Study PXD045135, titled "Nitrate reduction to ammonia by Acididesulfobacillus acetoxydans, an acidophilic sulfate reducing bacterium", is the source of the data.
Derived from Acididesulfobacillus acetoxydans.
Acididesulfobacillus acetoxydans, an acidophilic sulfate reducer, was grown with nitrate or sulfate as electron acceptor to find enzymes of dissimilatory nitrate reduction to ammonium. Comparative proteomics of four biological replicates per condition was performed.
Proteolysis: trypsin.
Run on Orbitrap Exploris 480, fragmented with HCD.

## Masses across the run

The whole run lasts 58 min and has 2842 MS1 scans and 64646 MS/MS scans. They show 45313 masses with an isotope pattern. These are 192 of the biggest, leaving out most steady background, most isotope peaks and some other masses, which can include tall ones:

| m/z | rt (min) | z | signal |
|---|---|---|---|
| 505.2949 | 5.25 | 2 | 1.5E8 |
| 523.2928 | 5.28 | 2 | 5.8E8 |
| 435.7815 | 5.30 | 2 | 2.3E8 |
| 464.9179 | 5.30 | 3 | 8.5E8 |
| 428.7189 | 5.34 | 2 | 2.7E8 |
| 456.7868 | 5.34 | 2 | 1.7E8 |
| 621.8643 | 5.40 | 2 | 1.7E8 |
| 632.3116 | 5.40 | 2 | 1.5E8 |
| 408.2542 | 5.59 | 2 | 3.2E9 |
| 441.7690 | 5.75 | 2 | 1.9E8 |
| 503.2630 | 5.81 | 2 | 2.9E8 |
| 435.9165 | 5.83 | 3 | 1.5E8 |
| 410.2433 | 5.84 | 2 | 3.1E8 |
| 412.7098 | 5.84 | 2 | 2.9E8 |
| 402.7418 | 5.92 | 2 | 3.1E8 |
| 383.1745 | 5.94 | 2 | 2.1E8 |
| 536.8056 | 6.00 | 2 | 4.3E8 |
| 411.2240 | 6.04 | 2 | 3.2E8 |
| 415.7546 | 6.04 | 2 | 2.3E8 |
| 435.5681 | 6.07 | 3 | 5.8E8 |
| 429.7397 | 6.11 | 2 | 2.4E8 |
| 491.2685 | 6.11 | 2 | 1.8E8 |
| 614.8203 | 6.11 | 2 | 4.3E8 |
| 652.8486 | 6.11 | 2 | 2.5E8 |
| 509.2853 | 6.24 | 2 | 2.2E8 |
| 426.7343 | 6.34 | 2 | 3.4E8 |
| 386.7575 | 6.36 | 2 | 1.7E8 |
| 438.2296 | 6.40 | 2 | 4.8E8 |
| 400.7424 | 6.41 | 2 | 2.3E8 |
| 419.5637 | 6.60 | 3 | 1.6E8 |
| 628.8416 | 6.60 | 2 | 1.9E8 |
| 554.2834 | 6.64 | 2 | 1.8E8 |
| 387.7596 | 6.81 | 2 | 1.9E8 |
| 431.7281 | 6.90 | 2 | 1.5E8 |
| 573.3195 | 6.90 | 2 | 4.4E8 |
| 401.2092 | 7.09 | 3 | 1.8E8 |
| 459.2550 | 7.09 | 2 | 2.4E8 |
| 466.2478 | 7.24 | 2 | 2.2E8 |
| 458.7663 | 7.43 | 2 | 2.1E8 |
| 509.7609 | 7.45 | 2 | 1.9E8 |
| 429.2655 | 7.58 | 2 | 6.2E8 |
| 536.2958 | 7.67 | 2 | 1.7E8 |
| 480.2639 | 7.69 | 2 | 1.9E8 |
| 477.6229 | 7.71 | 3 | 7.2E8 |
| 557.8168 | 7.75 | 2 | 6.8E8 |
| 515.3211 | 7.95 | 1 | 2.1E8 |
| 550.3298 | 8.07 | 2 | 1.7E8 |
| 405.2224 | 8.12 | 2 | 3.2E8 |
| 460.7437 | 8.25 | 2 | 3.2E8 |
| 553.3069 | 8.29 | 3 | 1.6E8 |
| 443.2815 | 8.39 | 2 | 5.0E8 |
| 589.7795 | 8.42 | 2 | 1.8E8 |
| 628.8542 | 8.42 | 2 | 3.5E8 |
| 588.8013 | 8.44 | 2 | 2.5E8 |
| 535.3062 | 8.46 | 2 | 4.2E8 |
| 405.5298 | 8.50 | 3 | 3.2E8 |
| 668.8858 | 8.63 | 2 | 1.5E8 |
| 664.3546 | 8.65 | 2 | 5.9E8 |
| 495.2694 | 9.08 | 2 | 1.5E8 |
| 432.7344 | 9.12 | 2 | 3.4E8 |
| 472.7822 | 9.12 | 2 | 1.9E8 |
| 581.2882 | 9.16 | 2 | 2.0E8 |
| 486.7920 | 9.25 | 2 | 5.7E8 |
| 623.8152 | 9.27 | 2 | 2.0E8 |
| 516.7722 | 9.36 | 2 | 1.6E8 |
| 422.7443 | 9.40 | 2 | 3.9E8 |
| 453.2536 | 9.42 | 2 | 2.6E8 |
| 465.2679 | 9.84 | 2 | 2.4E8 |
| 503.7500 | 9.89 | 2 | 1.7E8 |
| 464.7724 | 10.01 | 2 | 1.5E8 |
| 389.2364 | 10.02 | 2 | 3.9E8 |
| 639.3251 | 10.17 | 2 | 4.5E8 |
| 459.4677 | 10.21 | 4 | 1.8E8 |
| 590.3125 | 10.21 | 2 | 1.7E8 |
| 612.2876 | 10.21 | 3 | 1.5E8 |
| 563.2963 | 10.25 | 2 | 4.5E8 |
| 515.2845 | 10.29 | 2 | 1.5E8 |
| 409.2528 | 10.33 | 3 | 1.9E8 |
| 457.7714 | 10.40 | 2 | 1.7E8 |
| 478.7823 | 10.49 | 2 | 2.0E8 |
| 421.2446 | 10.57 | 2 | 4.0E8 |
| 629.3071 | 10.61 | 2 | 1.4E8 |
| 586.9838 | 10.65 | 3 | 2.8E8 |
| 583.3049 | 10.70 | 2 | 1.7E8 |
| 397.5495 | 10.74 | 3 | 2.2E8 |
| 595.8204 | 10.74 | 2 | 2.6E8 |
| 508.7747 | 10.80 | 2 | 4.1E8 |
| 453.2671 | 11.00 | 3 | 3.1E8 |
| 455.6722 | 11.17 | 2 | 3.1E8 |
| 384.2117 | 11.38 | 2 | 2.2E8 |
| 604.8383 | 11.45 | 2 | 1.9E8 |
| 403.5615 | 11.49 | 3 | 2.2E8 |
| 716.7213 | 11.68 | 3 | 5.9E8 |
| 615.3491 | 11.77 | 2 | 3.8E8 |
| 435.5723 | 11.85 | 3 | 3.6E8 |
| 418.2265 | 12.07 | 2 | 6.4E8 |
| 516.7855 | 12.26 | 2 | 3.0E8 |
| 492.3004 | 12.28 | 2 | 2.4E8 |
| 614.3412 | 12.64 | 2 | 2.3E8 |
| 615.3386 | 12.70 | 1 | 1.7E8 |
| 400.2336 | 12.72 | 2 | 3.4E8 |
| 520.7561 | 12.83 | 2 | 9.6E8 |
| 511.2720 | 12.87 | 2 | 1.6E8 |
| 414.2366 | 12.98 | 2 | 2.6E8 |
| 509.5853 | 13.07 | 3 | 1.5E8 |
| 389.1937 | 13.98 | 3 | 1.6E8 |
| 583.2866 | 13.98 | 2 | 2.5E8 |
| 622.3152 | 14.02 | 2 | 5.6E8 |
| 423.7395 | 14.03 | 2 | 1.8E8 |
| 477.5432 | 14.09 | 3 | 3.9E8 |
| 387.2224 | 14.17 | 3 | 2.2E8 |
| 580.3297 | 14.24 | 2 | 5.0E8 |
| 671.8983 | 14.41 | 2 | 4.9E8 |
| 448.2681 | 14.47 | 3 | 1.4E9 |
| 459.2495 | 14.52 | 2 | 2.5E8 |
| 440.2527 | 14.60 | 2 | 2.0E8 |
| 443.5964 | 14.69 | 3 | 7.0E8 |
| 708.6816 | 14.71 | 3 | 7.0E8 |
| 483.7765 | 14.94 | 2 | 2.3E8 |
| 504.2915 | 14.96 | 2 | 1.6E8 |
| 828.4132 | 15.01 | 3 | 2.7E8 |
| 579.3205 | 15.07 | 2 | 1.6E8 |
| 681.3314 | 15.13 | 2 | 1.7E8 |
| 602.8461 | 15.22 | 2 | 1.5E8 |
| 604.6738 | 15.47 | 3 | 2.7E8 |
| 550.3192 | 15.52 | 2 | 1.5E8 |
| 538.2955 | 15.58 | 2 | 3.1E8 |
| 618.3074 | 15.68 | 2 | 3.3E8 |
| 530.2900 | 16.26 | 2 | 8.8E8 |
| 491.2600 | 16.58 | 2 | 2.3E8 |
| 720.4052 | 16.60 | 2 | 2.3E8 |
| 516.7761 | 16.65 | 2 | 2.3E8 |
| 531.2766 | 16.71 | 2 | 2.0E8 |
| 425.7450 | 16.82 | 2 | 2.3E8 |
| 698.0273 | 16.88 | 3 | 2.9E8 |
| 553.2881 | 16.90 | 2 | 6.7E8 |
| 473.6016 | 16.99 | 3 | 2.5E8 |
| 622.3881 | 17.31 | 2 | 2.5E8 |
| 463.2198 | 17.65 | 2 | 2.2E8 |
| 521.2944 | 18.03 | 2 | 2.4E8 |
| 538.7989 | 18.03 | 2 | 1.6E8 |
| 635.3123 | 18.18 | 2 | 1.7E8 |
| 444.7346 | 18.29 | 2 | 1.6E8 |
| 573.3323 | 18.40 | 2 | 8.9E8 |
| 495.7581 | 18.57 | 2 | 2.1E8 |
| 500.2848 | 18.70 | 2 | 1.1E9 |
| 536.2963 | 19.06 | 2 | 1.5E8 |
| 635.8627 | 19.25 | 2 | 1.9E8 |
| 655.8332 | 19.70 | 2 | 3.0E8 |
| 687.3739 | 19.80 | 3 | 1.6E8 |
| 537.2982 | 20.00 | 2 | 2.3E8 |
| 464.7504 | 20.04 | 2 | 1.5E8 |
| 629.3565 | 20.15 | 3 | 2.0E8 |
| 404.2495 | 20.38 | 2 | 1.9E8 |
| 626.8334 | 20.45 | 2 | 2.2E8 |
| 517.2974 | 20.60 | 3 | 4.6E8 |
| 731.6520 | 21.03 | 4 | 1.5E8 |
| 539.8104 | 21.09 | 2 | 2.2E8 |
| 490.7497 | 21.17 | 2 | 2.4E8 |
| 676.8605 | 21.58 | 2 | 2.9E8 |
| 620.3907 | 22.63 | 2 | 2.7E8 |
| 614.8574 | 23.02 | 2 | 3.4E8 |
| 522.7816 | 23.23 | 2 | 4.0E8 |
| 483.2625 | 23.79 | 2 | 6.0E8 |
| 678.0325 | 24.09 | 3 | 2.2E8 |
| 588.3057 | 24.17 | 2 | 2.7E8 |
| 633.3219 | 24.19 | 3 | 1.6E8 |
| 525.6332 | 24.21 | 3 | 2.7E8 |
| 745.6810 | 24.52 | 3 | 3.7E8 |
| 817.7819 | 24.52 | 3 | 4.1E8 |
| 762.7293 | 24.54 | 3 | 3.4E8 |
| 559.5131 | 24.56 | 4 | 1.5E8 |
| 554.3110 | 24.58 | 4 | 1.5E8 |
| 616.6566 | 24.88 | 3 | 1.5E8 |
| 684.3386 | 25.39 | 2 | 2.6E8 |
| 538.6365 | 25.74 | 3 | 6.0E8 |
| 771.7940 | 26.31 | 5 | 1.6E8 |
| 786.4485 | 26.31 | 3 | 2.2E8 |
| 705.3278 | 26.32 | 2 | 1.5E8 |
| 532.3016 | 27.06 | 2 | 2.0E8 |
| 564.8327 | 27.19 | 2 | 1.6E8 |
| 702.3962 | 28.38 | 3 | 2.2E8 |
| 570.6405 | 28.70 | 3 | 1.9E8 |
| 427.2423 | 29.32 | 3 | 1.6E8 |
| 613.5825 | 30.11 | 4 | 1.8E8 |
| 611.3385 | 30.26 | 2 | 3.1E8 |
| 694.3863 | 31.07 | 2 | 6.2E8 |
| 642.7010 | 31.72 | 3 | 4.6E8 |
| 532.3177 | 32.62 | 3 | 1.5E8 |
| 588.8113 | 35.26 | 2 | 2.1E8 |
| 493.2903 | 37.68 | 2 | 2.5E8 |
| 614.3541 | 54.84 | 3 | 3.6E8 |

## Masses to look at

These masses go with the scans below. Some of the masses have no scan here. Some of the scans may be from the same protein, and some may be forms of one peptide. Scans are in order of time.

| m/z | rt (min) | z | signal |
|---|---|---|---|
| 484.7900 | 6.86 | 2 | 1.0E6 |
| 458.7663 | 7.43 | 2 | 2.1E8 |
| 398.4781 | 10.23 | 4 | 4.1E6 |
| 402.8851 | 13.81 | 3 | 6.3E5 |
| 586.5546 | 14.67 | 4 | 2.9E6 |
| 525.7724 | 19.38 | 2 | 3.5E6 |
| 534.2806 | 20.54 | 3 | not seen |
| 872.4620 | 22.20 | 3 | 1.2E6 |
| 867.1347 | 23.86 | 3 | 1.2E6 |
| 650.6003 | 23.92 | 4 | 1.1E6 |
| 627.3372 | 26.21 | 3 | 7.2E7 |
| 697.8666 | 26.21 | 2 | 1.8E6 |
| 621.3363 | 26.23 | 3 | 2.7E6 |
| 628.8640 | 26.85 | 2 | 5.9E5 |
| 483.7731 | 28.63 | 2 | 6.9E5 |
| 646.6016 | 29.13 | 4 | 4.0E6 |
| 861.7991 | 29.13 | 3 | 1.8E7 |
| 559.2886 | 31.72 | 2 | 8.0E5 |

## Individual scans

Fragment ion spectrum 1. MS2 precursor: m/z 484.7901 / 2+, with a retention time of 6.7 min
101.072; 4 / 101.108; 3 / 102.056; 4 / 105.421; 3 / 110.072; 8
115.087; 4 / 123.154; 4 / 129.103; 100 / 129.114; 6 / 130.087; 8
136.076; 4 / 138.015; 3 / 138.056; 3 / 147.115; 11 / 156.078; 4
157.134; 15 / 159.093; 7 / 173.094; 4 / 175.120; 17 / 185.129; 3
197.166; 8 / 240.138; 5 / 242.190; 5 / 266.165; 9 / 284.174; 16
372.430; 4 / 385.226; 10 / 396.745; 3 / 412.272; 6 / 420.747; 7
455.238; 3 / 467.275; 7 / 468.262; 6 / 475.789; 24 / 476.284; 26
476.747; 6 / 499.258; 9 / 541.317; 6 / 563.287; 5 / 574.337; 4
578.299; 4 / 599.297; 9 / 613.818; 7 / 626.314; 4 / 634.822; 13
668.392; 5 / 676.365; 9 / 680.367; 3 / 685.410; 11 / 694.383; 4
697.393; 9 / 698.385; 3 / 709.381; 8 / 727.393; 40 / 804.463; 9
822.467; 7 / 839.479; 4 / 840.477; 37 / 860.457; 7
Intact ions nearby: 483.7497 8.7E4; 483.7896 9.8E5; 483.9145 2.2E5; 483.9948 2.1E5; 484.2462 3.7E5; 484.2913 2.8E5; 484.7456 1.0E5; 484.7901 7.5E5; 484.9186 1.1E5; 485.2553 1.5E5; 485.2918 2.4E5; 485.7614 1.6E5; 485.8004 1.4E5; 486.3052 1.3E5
Sequence: KLWEKHK 99%
Protein: Uncharacterized protein (DEACI_1604, A0A8S0WXG5)
Identified fragments:
101.108,a1
102.056,imm(E)
110.072,imm(H)
129.103,y1-H2O
130.087,y1-NH3
147.115,y1
159.093,imm(W)
242.190,b2
266.165,y2-H2O
284.174,y2
412.272,y3
420.747,y6²⁺
475.789,parent-H2O²⁺
476.284,parent-NH3²⁺
541.317,y4
668.392,b5-NH3
685.410,b5
709.381,y5-H2O
727.393,y5
804.463,b6-H2O
822.467,b6
840.477,y6

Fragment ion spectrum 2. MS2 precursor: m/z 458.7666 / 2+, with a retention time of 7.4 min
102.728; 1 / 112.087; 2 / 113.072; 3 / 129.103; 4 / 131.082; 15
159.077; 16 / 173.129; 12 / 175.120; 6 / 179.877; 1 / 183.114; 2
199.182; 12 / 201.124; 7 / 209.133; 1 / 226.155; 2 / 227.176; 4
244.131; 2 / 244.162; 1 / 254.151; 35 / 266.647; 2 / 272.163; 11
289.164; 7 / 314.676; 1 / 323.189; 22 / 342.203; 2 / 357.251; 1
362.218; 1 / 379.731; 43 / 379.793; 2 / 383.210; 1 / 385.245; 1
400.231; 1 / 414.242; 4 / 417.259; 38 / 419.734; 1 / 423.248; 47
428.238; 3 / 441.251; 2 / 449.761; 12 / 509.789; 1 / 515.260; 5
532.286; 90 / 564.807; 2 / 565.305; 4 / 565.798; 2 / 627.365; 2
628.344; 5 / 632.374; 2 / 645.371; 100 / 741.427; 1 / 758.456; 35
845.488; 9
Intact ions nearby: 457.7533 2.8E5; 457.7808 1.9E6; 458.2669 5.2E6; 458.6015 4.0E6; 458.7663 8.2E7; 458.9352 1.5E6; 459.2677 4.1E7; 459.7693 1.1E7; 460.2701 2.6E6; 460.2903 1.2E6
Sequence: ASLLDKNR 99%
Protein: Methylenetetrahydrofolate reductase (DEACI_0514, A0A8S0X389)
Identified fragments:
112.087,imm(R-NH3)
131.082,a2
159.077,b2
173.129,internal SL-CO
175.120,y1
183.114,internal SL-H2O
199.182,internal LL-CO
201.124,internal SL
227.176,internal LL
244.131,internal DK
254.151,b3-H2O
266.647,y4²⁺
272.163,b3
289.164,y2
314.676,y5-NH3²⁺
323.189,y5²⁺
342.203,internal LLD
357.251,a4
379.731,y6²⁺
385.245,b4
400.231,y3-NH3
414.242,y7-H2O²⁺
417.259,y3
423.248,y7²⁺
449.761,parent-H2O²⁺
515.260,y4-NH3
532.286,y4
627.365,y5-H2O
628.344,y5-NH3
645.371,y5
741.427,y6-NH3
758.456,y6
845.488,y7

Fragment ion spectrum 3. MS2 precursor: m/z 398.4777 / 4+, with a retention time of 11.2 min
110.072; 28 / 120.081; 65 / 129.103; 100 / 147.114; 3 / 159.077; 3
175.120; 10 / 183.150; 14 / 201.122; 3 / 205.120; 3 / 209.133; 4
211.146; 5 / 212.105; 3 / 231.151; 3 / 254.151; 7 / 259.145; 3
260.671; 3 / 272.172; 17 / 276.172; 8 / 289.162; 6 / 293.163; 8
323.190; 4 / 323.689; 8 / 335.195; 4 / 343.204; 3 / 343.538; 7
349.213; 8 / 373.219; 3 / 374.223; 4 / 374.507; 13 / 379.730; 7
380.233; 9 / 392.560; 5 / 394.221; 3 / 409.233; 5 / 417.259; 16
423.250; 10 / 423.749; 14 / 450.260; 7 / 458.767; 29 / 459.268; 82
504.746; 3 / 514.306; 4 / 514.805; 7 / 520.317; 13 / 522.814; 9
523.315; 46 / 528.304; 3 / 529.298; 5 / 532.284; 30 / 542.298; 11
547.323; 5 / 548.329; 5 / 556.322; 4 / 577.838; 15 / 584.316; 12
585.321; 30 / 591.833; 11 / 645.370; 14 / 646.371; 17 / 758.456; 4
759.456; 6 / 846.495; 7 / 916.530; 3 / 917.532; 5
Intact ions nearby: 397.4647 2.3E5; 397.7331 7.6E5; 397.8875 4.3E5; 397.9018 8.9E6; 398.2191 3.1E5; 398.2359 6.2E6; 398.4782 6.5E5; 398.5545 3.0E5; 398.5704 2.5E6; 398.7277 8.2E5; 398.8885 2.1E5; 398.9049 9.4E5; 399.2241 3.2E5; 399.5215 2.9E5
Compared with scan 2, the neutral mass is about 674.36 Da heavier. Recurring here: scan 2's y2, y3, y4, y5, y5²⁺, y6, y6²⁺ and y7²⁺.
Sequence: ENRFKASLLDKNR 99%
Protein: Methylenetetrahydrofolate reductase (DEACI_0514, A0A8S0X389)
Identified fragments:
120.081,imm(F)
175.120,y1
209.133,y3²⁺
289.162,y2
323.190,y5²⁺
379.730,y6²⁺
394.221,parent-NH3⁴⁺
417.259,y3
423.250,y7²⁺
450.260,y8-NH3²⁺
458.767,y8²⁺
514.306,y9-NH3²⁺
522.814,y9²⁺
532.284,y4
645.370,y5
758.456,y6
916.530,y8

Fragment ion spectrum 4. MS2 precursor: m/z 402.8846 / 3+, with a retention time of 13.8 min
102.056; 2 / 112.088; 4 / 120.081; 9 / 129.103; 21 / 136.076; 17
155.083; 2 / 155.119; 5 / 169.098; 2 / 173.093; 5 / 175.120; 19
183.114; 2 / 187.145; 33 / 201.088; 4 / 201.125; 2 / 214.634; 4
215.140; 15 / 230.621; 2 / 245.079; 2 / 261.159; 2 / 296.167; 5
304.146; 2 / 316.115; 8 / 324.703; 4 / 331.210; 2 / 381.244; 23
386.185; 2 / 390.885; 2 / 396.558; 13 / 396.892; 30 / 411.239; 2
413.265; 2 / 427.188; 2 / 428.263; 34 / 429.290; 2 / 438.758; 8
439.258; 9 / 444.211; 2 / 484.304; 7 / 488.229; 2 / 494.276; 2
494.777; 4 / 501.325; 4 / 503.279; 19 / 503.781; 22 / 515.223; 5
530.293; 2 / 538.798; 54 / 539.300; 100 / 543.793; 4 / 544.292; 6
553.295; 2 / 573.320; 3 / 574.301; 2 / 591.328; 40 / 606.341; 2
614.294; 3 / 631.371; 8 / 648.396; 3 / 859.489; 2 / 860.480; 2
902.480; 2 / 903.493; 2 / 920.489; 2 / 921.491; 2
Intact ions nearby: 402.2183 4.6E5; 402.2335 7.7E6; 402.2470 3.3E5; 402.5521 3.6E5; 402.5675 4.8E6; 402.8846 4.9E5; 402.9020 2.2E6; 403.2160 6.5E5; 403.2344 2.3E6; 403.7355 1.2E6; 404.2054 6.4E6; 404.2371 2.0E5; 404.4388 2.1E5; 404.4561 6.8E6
Sequence: unidentified

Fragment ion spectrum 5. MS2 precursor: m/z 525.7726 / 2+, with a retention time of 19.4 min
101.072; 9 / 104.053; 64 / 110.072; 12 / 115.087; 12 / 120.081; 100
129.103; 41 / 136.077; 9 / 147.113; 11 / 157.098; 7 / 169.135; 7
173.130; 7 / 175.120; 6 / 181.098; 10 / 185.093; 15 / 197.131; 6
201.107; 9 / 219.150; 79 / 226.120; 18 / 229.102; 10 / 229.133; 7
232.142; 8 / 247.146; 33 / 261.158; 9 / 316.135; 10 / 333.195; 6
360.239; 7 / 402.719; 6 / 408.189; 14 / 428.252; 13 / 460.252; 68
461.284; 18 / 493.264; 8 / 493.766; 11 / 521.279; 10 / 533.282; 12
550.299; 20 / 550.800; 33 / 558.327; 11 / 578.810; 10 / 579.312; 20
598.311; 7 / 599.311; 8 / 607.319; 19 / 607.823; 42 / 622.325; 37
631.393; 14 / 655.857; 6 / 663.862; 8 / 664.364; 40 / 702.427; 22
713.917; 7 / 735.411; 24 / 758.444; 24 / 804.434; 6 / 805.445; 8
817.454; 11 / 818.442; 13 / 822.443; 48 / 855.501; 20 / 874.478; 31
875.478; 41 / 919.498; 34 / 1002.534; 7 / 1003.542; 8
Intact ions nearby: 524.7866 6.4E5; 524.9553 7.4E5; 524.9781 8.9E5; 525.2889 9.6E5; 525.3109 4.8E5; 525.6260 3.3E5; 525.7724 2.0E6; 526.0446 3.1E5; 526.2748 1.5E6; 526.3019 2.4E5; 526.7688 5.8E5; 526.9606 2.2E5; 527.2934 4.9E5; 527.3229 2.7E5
Sequence: MPSITLM(ox)NK 99%
Protein: RNAP delta factor (DEACI_0385, A0A8S0W1R3)
Identified fragments:
104.053,imm(M)
129.103,y1-H2O
147.113,y1
201.107,a2
229.102,b2
261.158,y2
316.135,b3
402.719,y7-H2O²⁺
408.189,y3
428.252,y8-CH4SO²⁺
460.252,y8²⁺
521.279,y4
558.327,y5-CH4SO
622.325,y5
735.411,y6
758.444,y7-CH4SO
804.434,y7-H2O
822.443,y7
855.501,y8-CH4SO
919.498,y8

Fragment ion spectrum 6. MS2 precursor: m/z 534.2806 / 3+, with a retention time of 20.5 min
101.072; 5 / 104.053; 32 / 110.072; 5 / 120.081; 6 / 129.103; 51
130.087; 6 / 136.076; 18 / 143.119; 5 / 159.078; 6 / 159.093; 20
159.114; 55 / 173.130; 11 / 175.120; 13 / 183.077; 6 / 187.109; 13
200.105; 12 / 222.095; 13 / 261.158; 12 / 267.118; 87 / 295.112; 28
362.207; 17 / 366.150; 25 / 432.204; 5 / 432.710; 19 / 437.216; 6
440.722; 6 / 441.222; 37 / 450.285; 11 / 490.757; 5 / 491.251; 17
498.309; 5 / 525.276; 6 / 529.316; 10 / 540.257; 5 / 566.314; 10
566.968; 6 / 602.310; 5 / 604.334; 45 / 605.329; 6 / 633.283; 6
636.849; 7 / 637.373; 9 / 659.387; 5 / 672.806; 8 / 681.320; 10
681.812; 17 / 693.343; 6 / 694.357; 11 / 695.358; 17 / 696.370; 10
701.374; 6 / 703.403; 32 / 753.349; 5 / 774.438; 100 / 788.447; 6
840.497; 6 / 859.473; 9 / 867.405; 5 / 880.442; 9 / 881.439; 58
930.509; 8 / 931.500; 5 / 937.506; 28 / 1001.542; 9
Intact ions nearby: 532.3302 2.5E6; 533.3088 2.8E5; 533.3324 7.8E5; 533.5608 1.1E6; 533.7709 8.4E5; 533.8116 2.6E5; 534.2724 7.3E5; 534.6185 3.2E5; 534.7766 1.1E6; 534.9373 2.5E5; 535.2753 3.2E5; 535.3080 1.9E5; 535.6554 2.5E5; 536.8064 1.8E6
Sequence: AQESALAAAEQAAKGGK 90%
Protein: Methylenetetrahydrofolate reductase (DEACI_0514, A0A8S0X389)
Identified fragments:
101.072,imm(Q)
129.103,y1-H2O
130.087,y1-NH3
183.077,b2-NH3
187.109,y2-NH3
200.105,b2
261.158,y3
636.849,y14²⁺
659.387,y7
701.374,y15²⁺
859.473,y9
930.509,y10
1001.542,y11
Likely interfering peptide: MYAVIETGGK (2+, m/z 534.77): b2 295.112, y4 362.207, b3 366.150, y5 491.251, y6 604.334, y7 703.403, y8 774.438, y9 937.506

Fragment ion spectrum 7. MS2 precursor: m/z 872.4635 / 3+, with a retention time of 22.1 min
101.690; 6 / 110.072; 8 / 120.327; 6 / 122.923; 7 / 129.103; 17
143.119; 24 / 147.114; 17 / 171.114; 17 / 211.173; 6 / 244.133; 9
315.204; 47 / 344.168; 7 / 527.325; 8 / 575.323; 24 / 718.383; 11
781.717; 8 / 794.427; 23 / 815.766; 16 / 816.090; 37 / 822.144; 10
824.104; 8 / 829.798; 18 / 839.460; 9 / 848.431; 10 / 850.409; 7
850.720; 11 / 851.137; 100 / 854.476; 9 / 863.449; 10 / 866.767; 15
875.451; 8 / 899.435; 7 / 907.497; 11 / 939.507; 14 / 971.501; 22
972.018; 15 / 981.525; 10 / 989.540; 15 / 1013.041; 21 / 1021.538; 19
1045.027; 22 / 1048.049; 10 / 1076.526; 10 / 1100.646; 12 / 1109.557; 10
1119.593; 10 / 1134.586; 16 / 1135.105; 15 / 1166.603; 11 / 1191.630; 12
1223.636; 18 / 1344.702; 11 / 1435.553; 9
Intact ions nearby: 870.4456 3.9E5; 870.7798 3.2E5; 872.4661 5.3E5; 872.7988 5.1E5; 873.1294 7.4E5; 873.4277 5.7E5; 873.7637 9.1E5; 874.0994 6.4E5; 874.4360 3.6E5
Sequence: AVLDKM(ox)EAQLRPVETPM(ox)VPYPAK 90%
Protein: Uncharacterized protein (DEACI_1604, A0A8S0WXG5)
Identified fragments:
129.103,y1-H2O
143.119,a2
147.114,y1
171.114,b2
315.204,y3
344.168,internal PM(ox)V
527.325,b5
575.323,y5
815.766,y21³⁺
851.137,parent-CH4SO³⁺
971.501,b17²⁺
1013.041,y18-CH4SO²⁺
1045.027,y18²⁺
1166.603,y20²⁺
1344.702,y12

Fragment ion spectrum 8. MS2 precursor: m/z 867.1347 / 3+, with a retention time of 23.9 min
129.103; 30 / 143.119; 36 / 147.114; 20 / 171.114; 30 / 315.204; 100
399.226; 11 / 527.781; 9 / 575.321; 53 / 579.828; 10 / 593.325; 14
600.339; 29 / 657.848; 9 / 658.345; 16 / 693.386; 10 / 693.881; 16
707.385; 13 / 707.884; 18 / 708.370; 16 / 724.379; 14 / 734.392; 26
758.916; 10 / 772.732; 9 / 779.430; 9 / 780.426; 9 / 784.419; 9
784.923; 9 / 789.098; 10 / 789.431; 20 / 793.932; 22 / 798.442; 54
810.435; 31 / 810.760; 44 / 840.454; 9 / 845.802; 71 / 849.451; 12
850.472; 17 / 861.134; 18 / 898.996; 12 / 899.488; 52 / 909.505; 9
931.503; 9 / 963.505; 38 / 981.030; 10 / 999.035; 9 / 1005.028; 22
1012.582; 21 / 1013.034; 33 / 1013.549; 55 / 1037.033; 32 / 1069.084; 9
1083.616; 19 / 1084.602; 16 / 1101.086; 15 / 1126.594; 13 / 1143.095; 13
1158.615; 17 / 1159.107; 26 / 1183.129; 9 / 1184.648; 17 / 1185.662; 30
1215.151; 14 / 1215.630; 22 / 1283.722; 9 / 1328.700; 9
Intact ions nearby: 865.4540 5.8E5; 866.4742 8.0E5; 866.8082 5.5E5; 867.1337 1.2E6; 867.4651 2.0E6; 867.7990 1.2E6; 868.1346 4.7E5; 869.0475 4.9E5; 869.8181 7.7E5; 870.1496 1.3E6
Relative to scan 7, the neutral mass is about 15.99 Da lighter. Recurring here: that scan's b2, y1, y3 and y5. Moved by the same mass, divided by the ion's charge: scan 7's b17²⁺ to 963.505, y12 to 1328.700, y18²⁺ to 1037.033.
Sequence: AVLDKM(ox)EAQLRPVETPMVPYPAK 99%
Protein: Uncharacterized protein (DEACI_1604, A0A8S0WXG5)
Identified fragments:
129.103,y1-H2O
143.119,a2
147.114,y1
171.114,b2
315.204,y3
399.226,b4
575.321,y5
734.392,y13-NH3²⁺
772.732,y20³⁺
810.435,b8-CH4SO
840.454,b15-H2O²⁺
845.802,parent-CH4SO³⁺
849.451,b15²⁺
861.134,parent-H2O³⁺
898.996,y16²⁺
963.505,b17²⁺
1013.034,b18²⁺
1037.033,y18²⁺
1069.084,y19-CH4SO²⁺
1101.086,y19²⁺
1143.095,b20²⁺
1215.151,y21²⁺
1328.700,y12
Likely interfering peptide: LQNRPDGKYIEVTAITPTPLGEGK (3+, m/z 866.47): y6 600.339, b6 724.379, y8 798.442, y9 899.488, y11 1083.616, y13 1283.722

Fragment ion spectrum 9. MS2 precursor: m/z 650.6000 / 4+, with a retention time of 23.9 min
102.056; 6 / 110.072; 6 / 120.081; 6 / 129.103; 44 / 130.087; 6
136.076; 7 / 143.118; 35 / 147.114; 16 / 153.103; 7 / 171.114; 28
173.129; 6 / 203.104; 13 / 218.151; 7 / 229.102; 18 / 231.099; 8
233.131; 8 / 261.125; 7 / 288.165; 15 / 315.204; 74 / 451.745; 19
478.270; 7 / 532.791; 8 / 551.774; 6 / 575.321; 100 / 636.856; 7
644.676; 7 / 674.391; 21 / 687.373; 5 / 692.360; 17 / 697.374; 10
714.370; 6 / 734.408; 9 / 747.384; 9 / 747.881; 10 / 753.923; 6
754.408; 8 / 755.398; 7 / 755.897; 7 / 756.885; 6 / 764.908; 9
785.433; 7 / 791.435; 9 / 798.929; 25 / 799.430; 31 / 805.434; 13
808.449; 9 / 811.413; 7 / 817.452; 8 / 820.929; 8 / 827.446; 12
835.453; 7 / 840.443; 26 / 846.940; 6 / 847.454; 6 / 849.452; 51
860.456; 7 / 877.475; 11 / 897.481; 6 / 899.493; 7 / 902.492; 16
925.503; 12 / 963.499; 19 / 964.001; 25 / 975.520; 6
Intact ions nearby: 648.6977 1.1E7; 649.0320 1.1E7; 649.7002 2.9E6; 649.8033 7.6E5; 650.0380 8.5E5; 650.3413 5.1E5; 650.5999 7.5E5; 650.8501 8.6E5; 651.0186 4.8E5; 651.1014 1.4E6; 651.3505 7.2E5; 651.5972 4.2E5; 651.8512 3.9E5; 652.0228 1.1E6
Same neutral mass as scan 8, at another charge and at about the same time. The peaks in common include that scan's b2, b15²⁺, b17²⁺, y1, y3 and y5.
Sequence: AVLDKM(ox)EAQLRPVETPMVPYPAK 99%
Protein: Uncharacterized protein (DEACI_1604, A0A8S0WXG5)
Identified fragments:
102.056,imm(E)
129.103,y1-H2O
130.087,y1-NH3
136.076,imm(Y)
143.118,a2
147.114,y1
153.103,b2-H2O
171.114,b2
203.104,internal ET-CO
218.151,y2
229.102,internal PM
231.099,internal ET
233.131,internal PY-CO
261.125,internal PY
288.165,y5²⁺
315.204,y3
451.745,y8²⁺
478.270,y4
575.321,y5
674.391,y6
734.408,b13²⁺
798.929,b14²⁺
799.430,b14²⁺ 13C
805.434,y7
840.443,b15-H2O²⁺
849.452,b15²⁺
902.492,y8
963.499,b17²⁺
964.001,b17²⁺ 13C

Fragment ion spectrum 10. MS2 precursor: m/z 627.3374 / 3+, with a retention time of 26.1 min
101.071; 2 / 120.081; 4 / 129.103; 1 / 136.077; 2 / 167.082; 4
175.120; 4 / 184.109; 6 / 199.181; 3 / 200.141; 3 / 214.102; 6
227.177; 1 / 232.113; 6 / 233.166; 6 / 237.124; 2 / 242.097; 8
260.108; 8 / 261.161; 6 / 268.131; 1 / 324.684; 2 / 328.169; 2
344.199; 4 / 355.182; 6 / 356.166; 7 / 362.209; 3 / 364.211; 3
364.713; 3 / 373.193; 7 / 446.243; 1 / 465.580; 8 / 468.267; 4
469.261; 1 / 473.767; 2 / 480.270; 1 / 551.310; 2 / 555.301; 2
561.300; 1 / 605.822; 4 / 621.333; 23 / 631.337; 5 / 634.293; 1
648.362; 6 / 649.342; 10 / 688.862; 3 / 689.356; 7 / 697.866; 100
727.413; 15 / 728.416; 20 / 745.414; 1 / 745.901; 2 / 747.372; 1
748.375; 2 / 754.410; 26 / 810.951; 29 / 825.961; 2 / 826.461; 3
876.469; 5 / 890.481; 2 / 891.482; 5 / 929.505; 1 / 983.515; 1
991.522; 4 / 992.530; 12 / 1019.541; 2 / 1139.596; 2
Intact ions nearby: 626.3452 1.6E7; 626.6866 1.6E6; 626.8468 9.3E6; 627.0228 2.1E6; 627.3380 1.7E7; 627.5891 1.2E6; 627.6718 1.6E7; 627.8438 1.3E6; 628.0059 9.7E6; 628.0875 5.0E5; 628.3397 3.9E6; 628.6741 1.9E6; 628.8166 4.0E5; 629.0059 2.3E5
Sequence: QMILPSTYGQIPGYRR 99%
Protein: Uncharacterized protein (DEACI_1604, A0A8S0WXG5)
Identified fragments:
101.071,a1
136.077,imm(Y)
175.120,y1
199.181,internal IL-CO
227.177,internal IL
232.113,a2
242.097,b2-H2O
260.108,b2
324.684,y5²⁺
355.182,b3-H2O
356.166,b3-NH3
373.193,b3
468.267,b4-H2O
473.767,y8²⁺
551.310,y4
555.301,y9²⁺
605.822,y10²⁺
621.333,parent-H2O³⁺
631.337,y5-NH3
648.362,y5
649.342,y11²⁺
688.862,y12-H2O²⁺
689.356,y12-NH3²⁺
697.866,y12²⁺
745.901,y13-NH3²⁺
754.410,y13²⁺
810.951,y14²⁺
876.469,y15²⁺
929.505,y8-NH3
Likely interfering peptide: IFTYPVADAVR (2+, m/z 626.34): b2 261.161, b3 362.209, y7 727.413, y8 890.481, y9 991.522

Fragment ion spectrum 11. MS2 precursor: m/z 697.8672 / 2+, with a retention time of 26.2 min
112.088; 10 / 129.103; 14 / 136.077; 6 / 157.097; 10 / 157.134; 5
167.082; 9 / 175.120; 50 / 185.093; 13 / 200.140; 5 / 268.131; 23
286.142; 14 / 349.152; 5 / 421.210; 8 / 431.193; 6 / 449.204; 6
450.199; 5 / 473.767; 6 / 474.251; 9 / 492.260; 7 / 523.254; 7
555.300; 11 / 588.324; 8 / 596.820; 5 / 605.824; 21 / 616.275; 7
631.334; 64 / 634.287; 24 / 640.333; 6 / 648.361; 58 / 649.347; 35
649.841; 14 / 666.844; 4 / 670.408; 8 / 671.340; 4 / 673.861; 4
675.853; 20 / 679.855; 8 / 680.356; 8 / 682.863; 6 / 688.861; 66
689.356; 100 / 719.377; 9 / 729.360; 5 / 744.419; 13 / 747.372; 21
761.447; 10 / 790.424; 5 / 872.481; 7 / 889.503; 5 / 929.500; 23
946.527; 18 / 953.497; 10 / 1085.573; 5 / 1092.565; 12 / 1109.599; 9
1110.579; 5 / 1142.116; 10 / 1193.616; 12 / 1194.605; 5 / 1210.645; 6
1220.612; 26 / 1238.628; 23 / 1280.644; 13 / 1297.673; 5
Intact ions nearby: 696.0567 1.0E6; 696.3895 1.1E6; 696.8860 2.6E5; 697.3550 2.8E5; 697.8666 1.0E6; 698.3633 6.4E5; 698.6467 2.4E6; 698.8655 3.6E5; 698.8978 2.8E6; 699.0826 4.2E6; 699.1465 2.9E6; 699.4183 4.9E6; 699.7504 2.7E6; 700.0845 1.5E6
Relative to scan 10, the neutral mass is about 485.27 Da lighter. The two peak together, so the shorter may have broken off the longer in the ion source. Shared peaks include scan 10's y1, y5, y8²⁺, y9²⁺ and y10²⁺.
Sequence: PSTYGQIPGYRR 99%
Protein: Uncharacterized protein (DEACI_1604, A0A8S0WXG5)
Identified fragments:
112.088,imm(R-NH3)
136.077,imm(Y)
157.097,a2
167.082,b2-H2O
175.120,y1
185.093,b2
268.131,b3-H2O
286.142,b3
349.152,internal YGQ
421.210,a4
431.193,b4-H2O
449.204,b4
450.199,internal TYGQ
473.767,y8²⁺
474.251,internal PGYR
555.300,y9²⁺
596.820,y10-H2O²⁺
605.824,y10²⁺
616.275,b6-H2O
631.334,y5-NH3
634.287,b6
640.333,y11-H2O²⁺
648.361,y5
688.861,parent-H2O²⁺
689.356,parent-NH3²⁺
719.377,a7
729.360,b7-H2O
744.419,y6-NH3
747.372,b7
761.447,y6
872.481,y7-NH3
889.503,y7
929.500,y8-NH3
946.527,y8
1092.565,y9-NH3
1109.599,y9
1193.616,y10-NH3
1210.645,y10
1220.612,b11
1280.644,y11-NH3
1297.673,y11

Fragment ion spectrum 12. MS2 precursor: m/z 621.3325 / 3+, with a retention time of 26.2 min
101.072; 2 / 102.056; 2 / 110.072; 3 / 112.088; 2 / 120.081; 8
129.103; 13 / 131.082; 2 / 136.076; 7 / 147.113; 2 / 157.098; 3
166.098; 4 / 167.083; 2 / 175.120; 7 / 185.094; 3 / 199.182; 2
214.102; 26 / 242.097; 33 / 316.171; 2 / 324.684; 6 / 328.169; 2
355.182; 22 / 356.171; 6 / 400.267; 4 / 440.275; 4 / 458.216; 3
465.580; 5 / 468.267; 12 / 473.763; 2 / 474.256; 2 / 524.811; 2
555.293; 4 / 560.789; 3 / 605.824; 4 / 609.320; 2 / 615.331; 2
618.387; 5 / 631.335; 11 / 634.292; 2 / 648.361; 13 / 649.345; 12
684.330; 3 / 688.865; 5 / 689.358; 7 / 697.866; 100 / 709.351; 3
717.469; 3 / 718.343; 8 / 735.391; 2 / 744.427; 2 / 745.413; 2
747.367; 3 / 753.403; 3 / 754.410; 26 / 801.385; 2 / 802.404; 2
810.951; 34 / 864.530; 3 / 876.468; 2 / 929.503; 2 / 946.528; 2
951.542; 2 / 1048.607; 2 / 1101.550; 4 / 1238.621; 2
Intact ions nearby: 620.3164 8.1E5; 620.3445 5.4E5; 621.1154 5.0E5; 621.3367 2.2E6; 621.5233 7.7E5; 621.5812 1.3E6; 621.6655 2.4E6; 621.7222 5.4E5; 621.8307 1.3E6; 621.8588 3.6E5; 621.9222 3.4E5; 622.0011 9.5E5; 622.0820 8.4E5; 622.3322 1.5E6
Sequence: unassigned

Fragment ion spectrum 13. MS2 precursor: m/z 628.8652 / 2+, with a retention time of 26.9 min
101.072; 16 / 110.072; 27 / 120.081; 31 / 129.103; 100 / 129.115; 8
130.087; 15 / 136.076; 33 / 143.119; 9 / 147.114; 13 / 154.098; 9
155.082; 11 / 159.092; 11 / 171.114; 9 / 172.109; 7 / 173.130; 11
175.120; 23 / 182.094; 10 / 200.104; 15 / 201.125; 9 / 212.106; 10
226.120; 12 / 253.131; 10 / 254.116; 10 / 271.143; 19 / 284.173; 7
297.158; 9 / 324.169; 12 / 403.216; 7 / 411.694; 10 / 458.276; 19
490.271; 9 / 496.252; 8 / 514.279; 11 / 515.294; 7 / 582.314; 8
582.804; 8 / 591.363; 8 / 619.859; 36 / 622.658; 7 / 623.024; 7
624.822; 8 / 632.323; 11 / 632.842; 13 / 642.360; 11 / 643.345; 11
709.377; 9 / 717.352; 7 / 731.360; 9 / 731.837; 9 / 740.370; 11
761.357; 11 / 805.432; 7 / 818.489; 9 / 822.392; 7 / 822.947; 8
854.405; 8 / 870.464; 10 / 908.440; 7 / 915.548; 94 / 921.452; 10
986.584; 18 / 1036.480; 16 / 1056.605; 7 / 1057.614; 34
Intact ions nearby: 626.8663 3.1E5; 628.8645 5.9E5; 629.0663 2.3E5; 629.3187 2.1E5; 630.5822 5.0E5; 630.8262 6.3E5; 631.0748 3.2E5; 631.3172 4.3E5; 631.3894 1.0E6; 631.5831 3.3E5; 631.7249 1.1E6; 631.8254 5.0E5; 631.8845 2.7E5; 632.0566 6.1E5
Sequence: QAAAPNLAFVVR 99%
Protein: Beta-galactosidase/beta-glucuronidase (DEACI_0217, A0A8S0Y4G2)
Identified fragments:
101.072,a1
120.081,imm(F)
129.115,imm(R)
172.109,a2
175.120,y1
182.094,b2-H2O
200.104,b2
253.131,b3-H2O
254.116,b3-NH3
271.143,b3
324.169,b4-H2O
458.276,y8²⁺
591.363,y5
619.859,parent-H2O²⁺
642.360,internal PNLAFV
818.489,y7
915.548,y8
986.584,y9
1057.614,y10

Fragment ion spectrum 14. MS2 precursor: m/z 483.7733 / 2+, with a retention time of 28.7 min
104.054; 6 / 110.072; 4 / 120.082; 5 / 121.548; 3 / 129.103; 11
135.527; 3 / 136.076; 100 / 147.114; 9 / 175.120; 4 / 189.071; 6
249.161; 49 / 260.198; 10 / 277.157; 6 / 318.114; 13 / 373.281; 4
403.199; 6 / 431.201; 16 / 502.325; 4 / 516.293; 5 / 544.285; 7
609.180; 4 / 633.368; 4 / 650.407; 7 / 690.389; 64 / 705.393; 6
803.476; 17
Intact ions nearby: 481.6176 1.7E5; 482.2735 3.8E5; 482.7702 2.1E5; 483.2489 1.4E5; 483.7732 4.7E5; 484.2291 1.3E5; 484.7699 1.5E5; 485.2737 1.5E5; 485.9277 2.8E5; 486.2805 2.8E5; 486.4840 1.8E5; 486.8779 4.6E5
Sequence: YLGMEILK 99%
Protein: Methylenetetrahydrofolate reductase (DEACI_0514, A0A8S0X389)
Identified fragments:
104.054,imm(M)
129.103,y1-H2O
136.076,imm(Y)
147.114,y1
189.071,internal GM
249.161,a2
260.198,y2
277.157,b2
318.114,internal GME
373.281,y3
431.201,internal LGME
502.325,y4
633.368,y5
690.389,y6
803.476,y7

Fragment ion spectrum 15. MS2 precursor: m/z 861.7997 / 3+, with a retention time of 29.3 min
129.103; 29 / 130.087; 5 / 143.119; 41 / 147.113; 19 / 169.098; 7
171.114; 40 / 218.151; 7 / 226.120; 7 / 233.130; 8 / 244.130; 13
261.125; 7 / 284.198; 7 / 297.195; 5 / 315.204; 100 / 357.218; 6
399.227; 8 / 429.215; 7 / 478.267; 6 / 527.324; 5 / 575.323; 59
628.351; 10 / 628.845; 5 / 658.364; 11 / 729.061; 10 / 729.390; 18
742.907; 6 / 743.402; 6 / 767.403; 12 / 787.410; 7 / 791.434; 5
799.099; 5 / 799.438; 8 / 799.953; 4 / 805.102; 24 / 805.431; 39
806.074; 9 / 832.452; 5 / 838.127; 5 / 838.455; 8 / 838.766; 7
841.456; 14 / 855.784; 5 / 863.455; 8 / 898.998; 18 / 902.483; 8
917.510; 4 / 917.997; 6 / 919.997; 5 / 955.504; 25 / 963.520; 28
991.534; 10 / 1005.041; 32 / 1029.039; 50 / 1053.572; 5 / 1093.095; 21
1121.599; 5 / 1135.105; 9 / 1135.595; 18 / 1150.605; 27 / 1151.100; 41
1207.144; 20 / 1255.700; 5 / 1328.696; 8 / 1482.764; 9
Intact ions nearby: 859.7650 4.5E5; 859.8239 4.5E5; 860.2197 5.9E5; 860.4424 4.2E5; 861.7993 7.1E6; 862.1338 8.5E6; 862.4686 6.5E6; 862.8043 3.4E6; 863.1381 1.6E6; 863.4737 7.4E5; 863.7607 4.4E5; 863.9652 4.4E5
Against scan 9, this peptide measures about 15.99 Da lighter. Recurring here: scan 9's b2, y1, y2, y3, y4, y5, y7 and y8. Shifted by that mass, divided by the ion's charge: scan 9's b15²⁺ to 841.456, b17²⁺ to 955.504.
Sequence: AVLDKMEAQLRPVETPMVPYPAK 99%
Protein: Uncharacterized protein (DEACI_1604, A0A8S0WXG5)
Identified fragments:
129.103,y1-H2O
130.087,y1-NH3
143.119,a2
147.113,y1
169.098,internal PA
171.114,b2
218.151,y2
233.130,internal PY-CO
244.130,internal DK
261.125,internal PY
284.198,b3
297.195,y3-H2O
315.204,y3
357.218,internal LDK
399.227,b4
429.215,internal PYPA
478.267,y4
527.324,b5
575.323,y5
628.351,b11²⁺
658.364,b6
742.907,y13²⁺
743.402,y13²⁺ 13C
767.403,y20³⁺
787.410,b7
799.438,y14²⁺
805.102,y21³⁺
805.431,y7
832.452,b15-H2O²⁺
841.456,b15²⁺
855.784,parent-H2O³⁺
898.998,y16²⁺
902.483,y8
955.504,b17²⁺
963.520,y17²⁺
1005.041,b18²⁺
1029.039,y18²⁺
1053.572,b19²⁺
1093.095,y19²⁺
1135.105,b20²⁺
1150.605,y20²⁺
1151.100,y20²⁺ 13C
1207.144,y21²⁺
1255.700,b11
1328.696,y12

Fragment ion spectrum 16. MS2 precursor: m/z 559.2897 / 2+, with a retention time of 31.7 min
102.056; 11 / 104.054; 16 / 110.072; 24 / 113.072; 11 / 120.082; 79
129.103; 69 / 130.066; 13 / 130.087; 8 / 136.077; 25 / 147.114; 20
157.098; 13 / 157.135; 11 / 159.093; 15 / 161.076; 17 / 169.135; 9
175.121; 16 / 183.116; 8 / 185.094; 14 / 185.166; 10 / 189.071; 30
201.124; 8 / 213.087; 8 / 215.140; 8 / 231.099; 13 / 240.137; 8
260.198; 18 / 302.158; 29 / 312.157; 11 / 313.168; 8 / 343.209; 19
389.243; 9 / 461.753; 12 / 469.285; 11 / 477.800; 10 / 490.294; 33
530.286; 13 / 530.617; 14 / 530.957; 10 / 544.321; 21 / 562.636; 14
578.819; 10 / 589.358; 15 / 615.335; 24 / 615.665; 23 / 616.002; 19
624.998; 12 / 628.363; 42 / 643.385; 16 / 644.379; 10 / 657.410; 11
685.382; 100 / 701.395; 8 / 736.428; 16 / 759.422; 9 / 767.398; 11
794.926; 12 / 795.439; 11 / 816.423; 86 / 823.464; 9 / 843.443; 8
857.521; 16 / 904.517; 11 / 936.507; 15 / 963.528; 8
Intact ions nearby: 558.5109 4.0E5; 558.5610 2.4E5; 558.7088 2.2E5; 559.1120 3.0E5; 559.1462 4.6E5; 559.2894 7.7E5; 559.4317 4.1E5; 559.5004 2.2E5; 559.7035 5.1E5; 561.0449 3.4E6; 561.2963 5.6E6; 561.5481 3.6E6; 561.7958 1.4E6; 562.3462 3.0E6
Sequence: GMIMGPGLWR 99%
Protein: Uroporphyrinogen decarboxylase (DEACI_2061, A0A8S0Y2Z3)
Identified fragments:
104.054,imm(M)
159.093,imm(W)
161.076,a2
175.121,y1
189.071,b2
302.158,b3
628.363,y5
685.382,y6
816.423,y7
Likely interfering peptide: PDKKTPKLDELEHGPWPSFVTEIK (5+, m/z 559.10): y1 147.114, b2 213.087, y2 260.198, y3 389.243, y4 490.294, y5 589.358, y6 736.428, y7 823.464

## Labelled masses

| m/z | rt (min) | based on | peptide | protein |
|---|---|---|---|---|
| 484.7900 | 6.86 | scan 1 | KLWEKHK | Uncharacterized protein (A0A8S0WXG5) |
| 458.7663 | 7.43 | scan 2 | ASLLDKNR | Methylenetetrahydrofolate reductase (A0A8S0X389) |
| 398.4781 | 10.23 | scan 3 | ENRFKASLLDKNR | Methylenetetrahydrofolate reductase (A0A8S0X389) |
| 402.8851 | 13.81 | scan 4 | no label | - |
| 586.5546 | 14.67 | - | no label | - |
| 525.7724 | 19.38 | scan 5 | MPSITLM(ox)NK | RNAP delta factor (A0A8S0W1R3) |
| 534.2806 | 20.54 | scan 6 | AQESALAAAEQAAKGGK | Methylenetetrahydrofolate reductase (A0A8S0X389) |
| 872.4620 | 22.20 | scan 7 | AVLDKM(ox)EAQLRPVETPM(ox)VPYPAK | Uncharacterized protein (A0A8S0WXG5) |
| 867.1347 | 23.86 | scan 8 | AVLDKM(ox)EAQLRPVETPMVPYPAK | Uncharacterized protein (A0A8S0WXG5) |
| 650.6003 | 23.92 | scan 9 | AVLDKM(ox)EAQLRPVETPMVPYPAK | Uncharacterized protein (A0A8S0WXG5) |
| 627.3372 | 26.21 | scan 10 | QMILPSTYGQIPGYRR | Uncharacterized protein (A0A8S0WXG5) |
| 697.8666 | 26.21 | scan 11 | PSTYGQIPGYRR | Uncharacterized protein (A0A8S0WXG5) |
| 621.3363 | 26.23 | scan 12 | no label | - |
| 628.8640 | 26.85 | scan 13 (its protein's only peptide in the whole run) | QAAAPNLAFVVR | Beta-galactosidase/beta-glucuronidase (A0A8S0Y4G2) (rests on one peptide) |
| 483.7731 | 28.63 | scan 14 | YLGMEILK | Methylenetetrahydrofolate reductase (A0A8S0X389) |
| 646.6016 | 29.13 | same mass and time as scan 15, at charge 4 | AVLDKMEAQLRPVETPMVPYPAK | Uncharacterized protein (A0A8S0WXG5) |
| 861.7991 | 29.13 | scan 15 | AVLDKMEAQLRPVETPMVPYPAK | Uncharacterized protein (A0A8S0WXG5) |
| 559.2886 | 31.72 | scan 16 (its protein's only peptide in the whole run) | GMIMGPGLWR | Uroporphyrinogen decarboxylase (A0A8S0Y2Z3) (rests on one peptide) |

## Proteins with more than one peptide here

- Scans 1, 7, 8, 9, 10, 11 and 15: 4 peptides of Uncharacterized protein (DEACI_1604, A0A8S0WXG5). These scans cover residues 2-24, 184-190 and 210-225 of its 227 residues.
- Scans 2, 3, 6 and 14: 4 peptides of Methylenetetrahydrofolate reductase (DEACI_0514, A0A8S0X389). These scans cover residues 2-14, 31-47 and 67-74 of its 517 residues.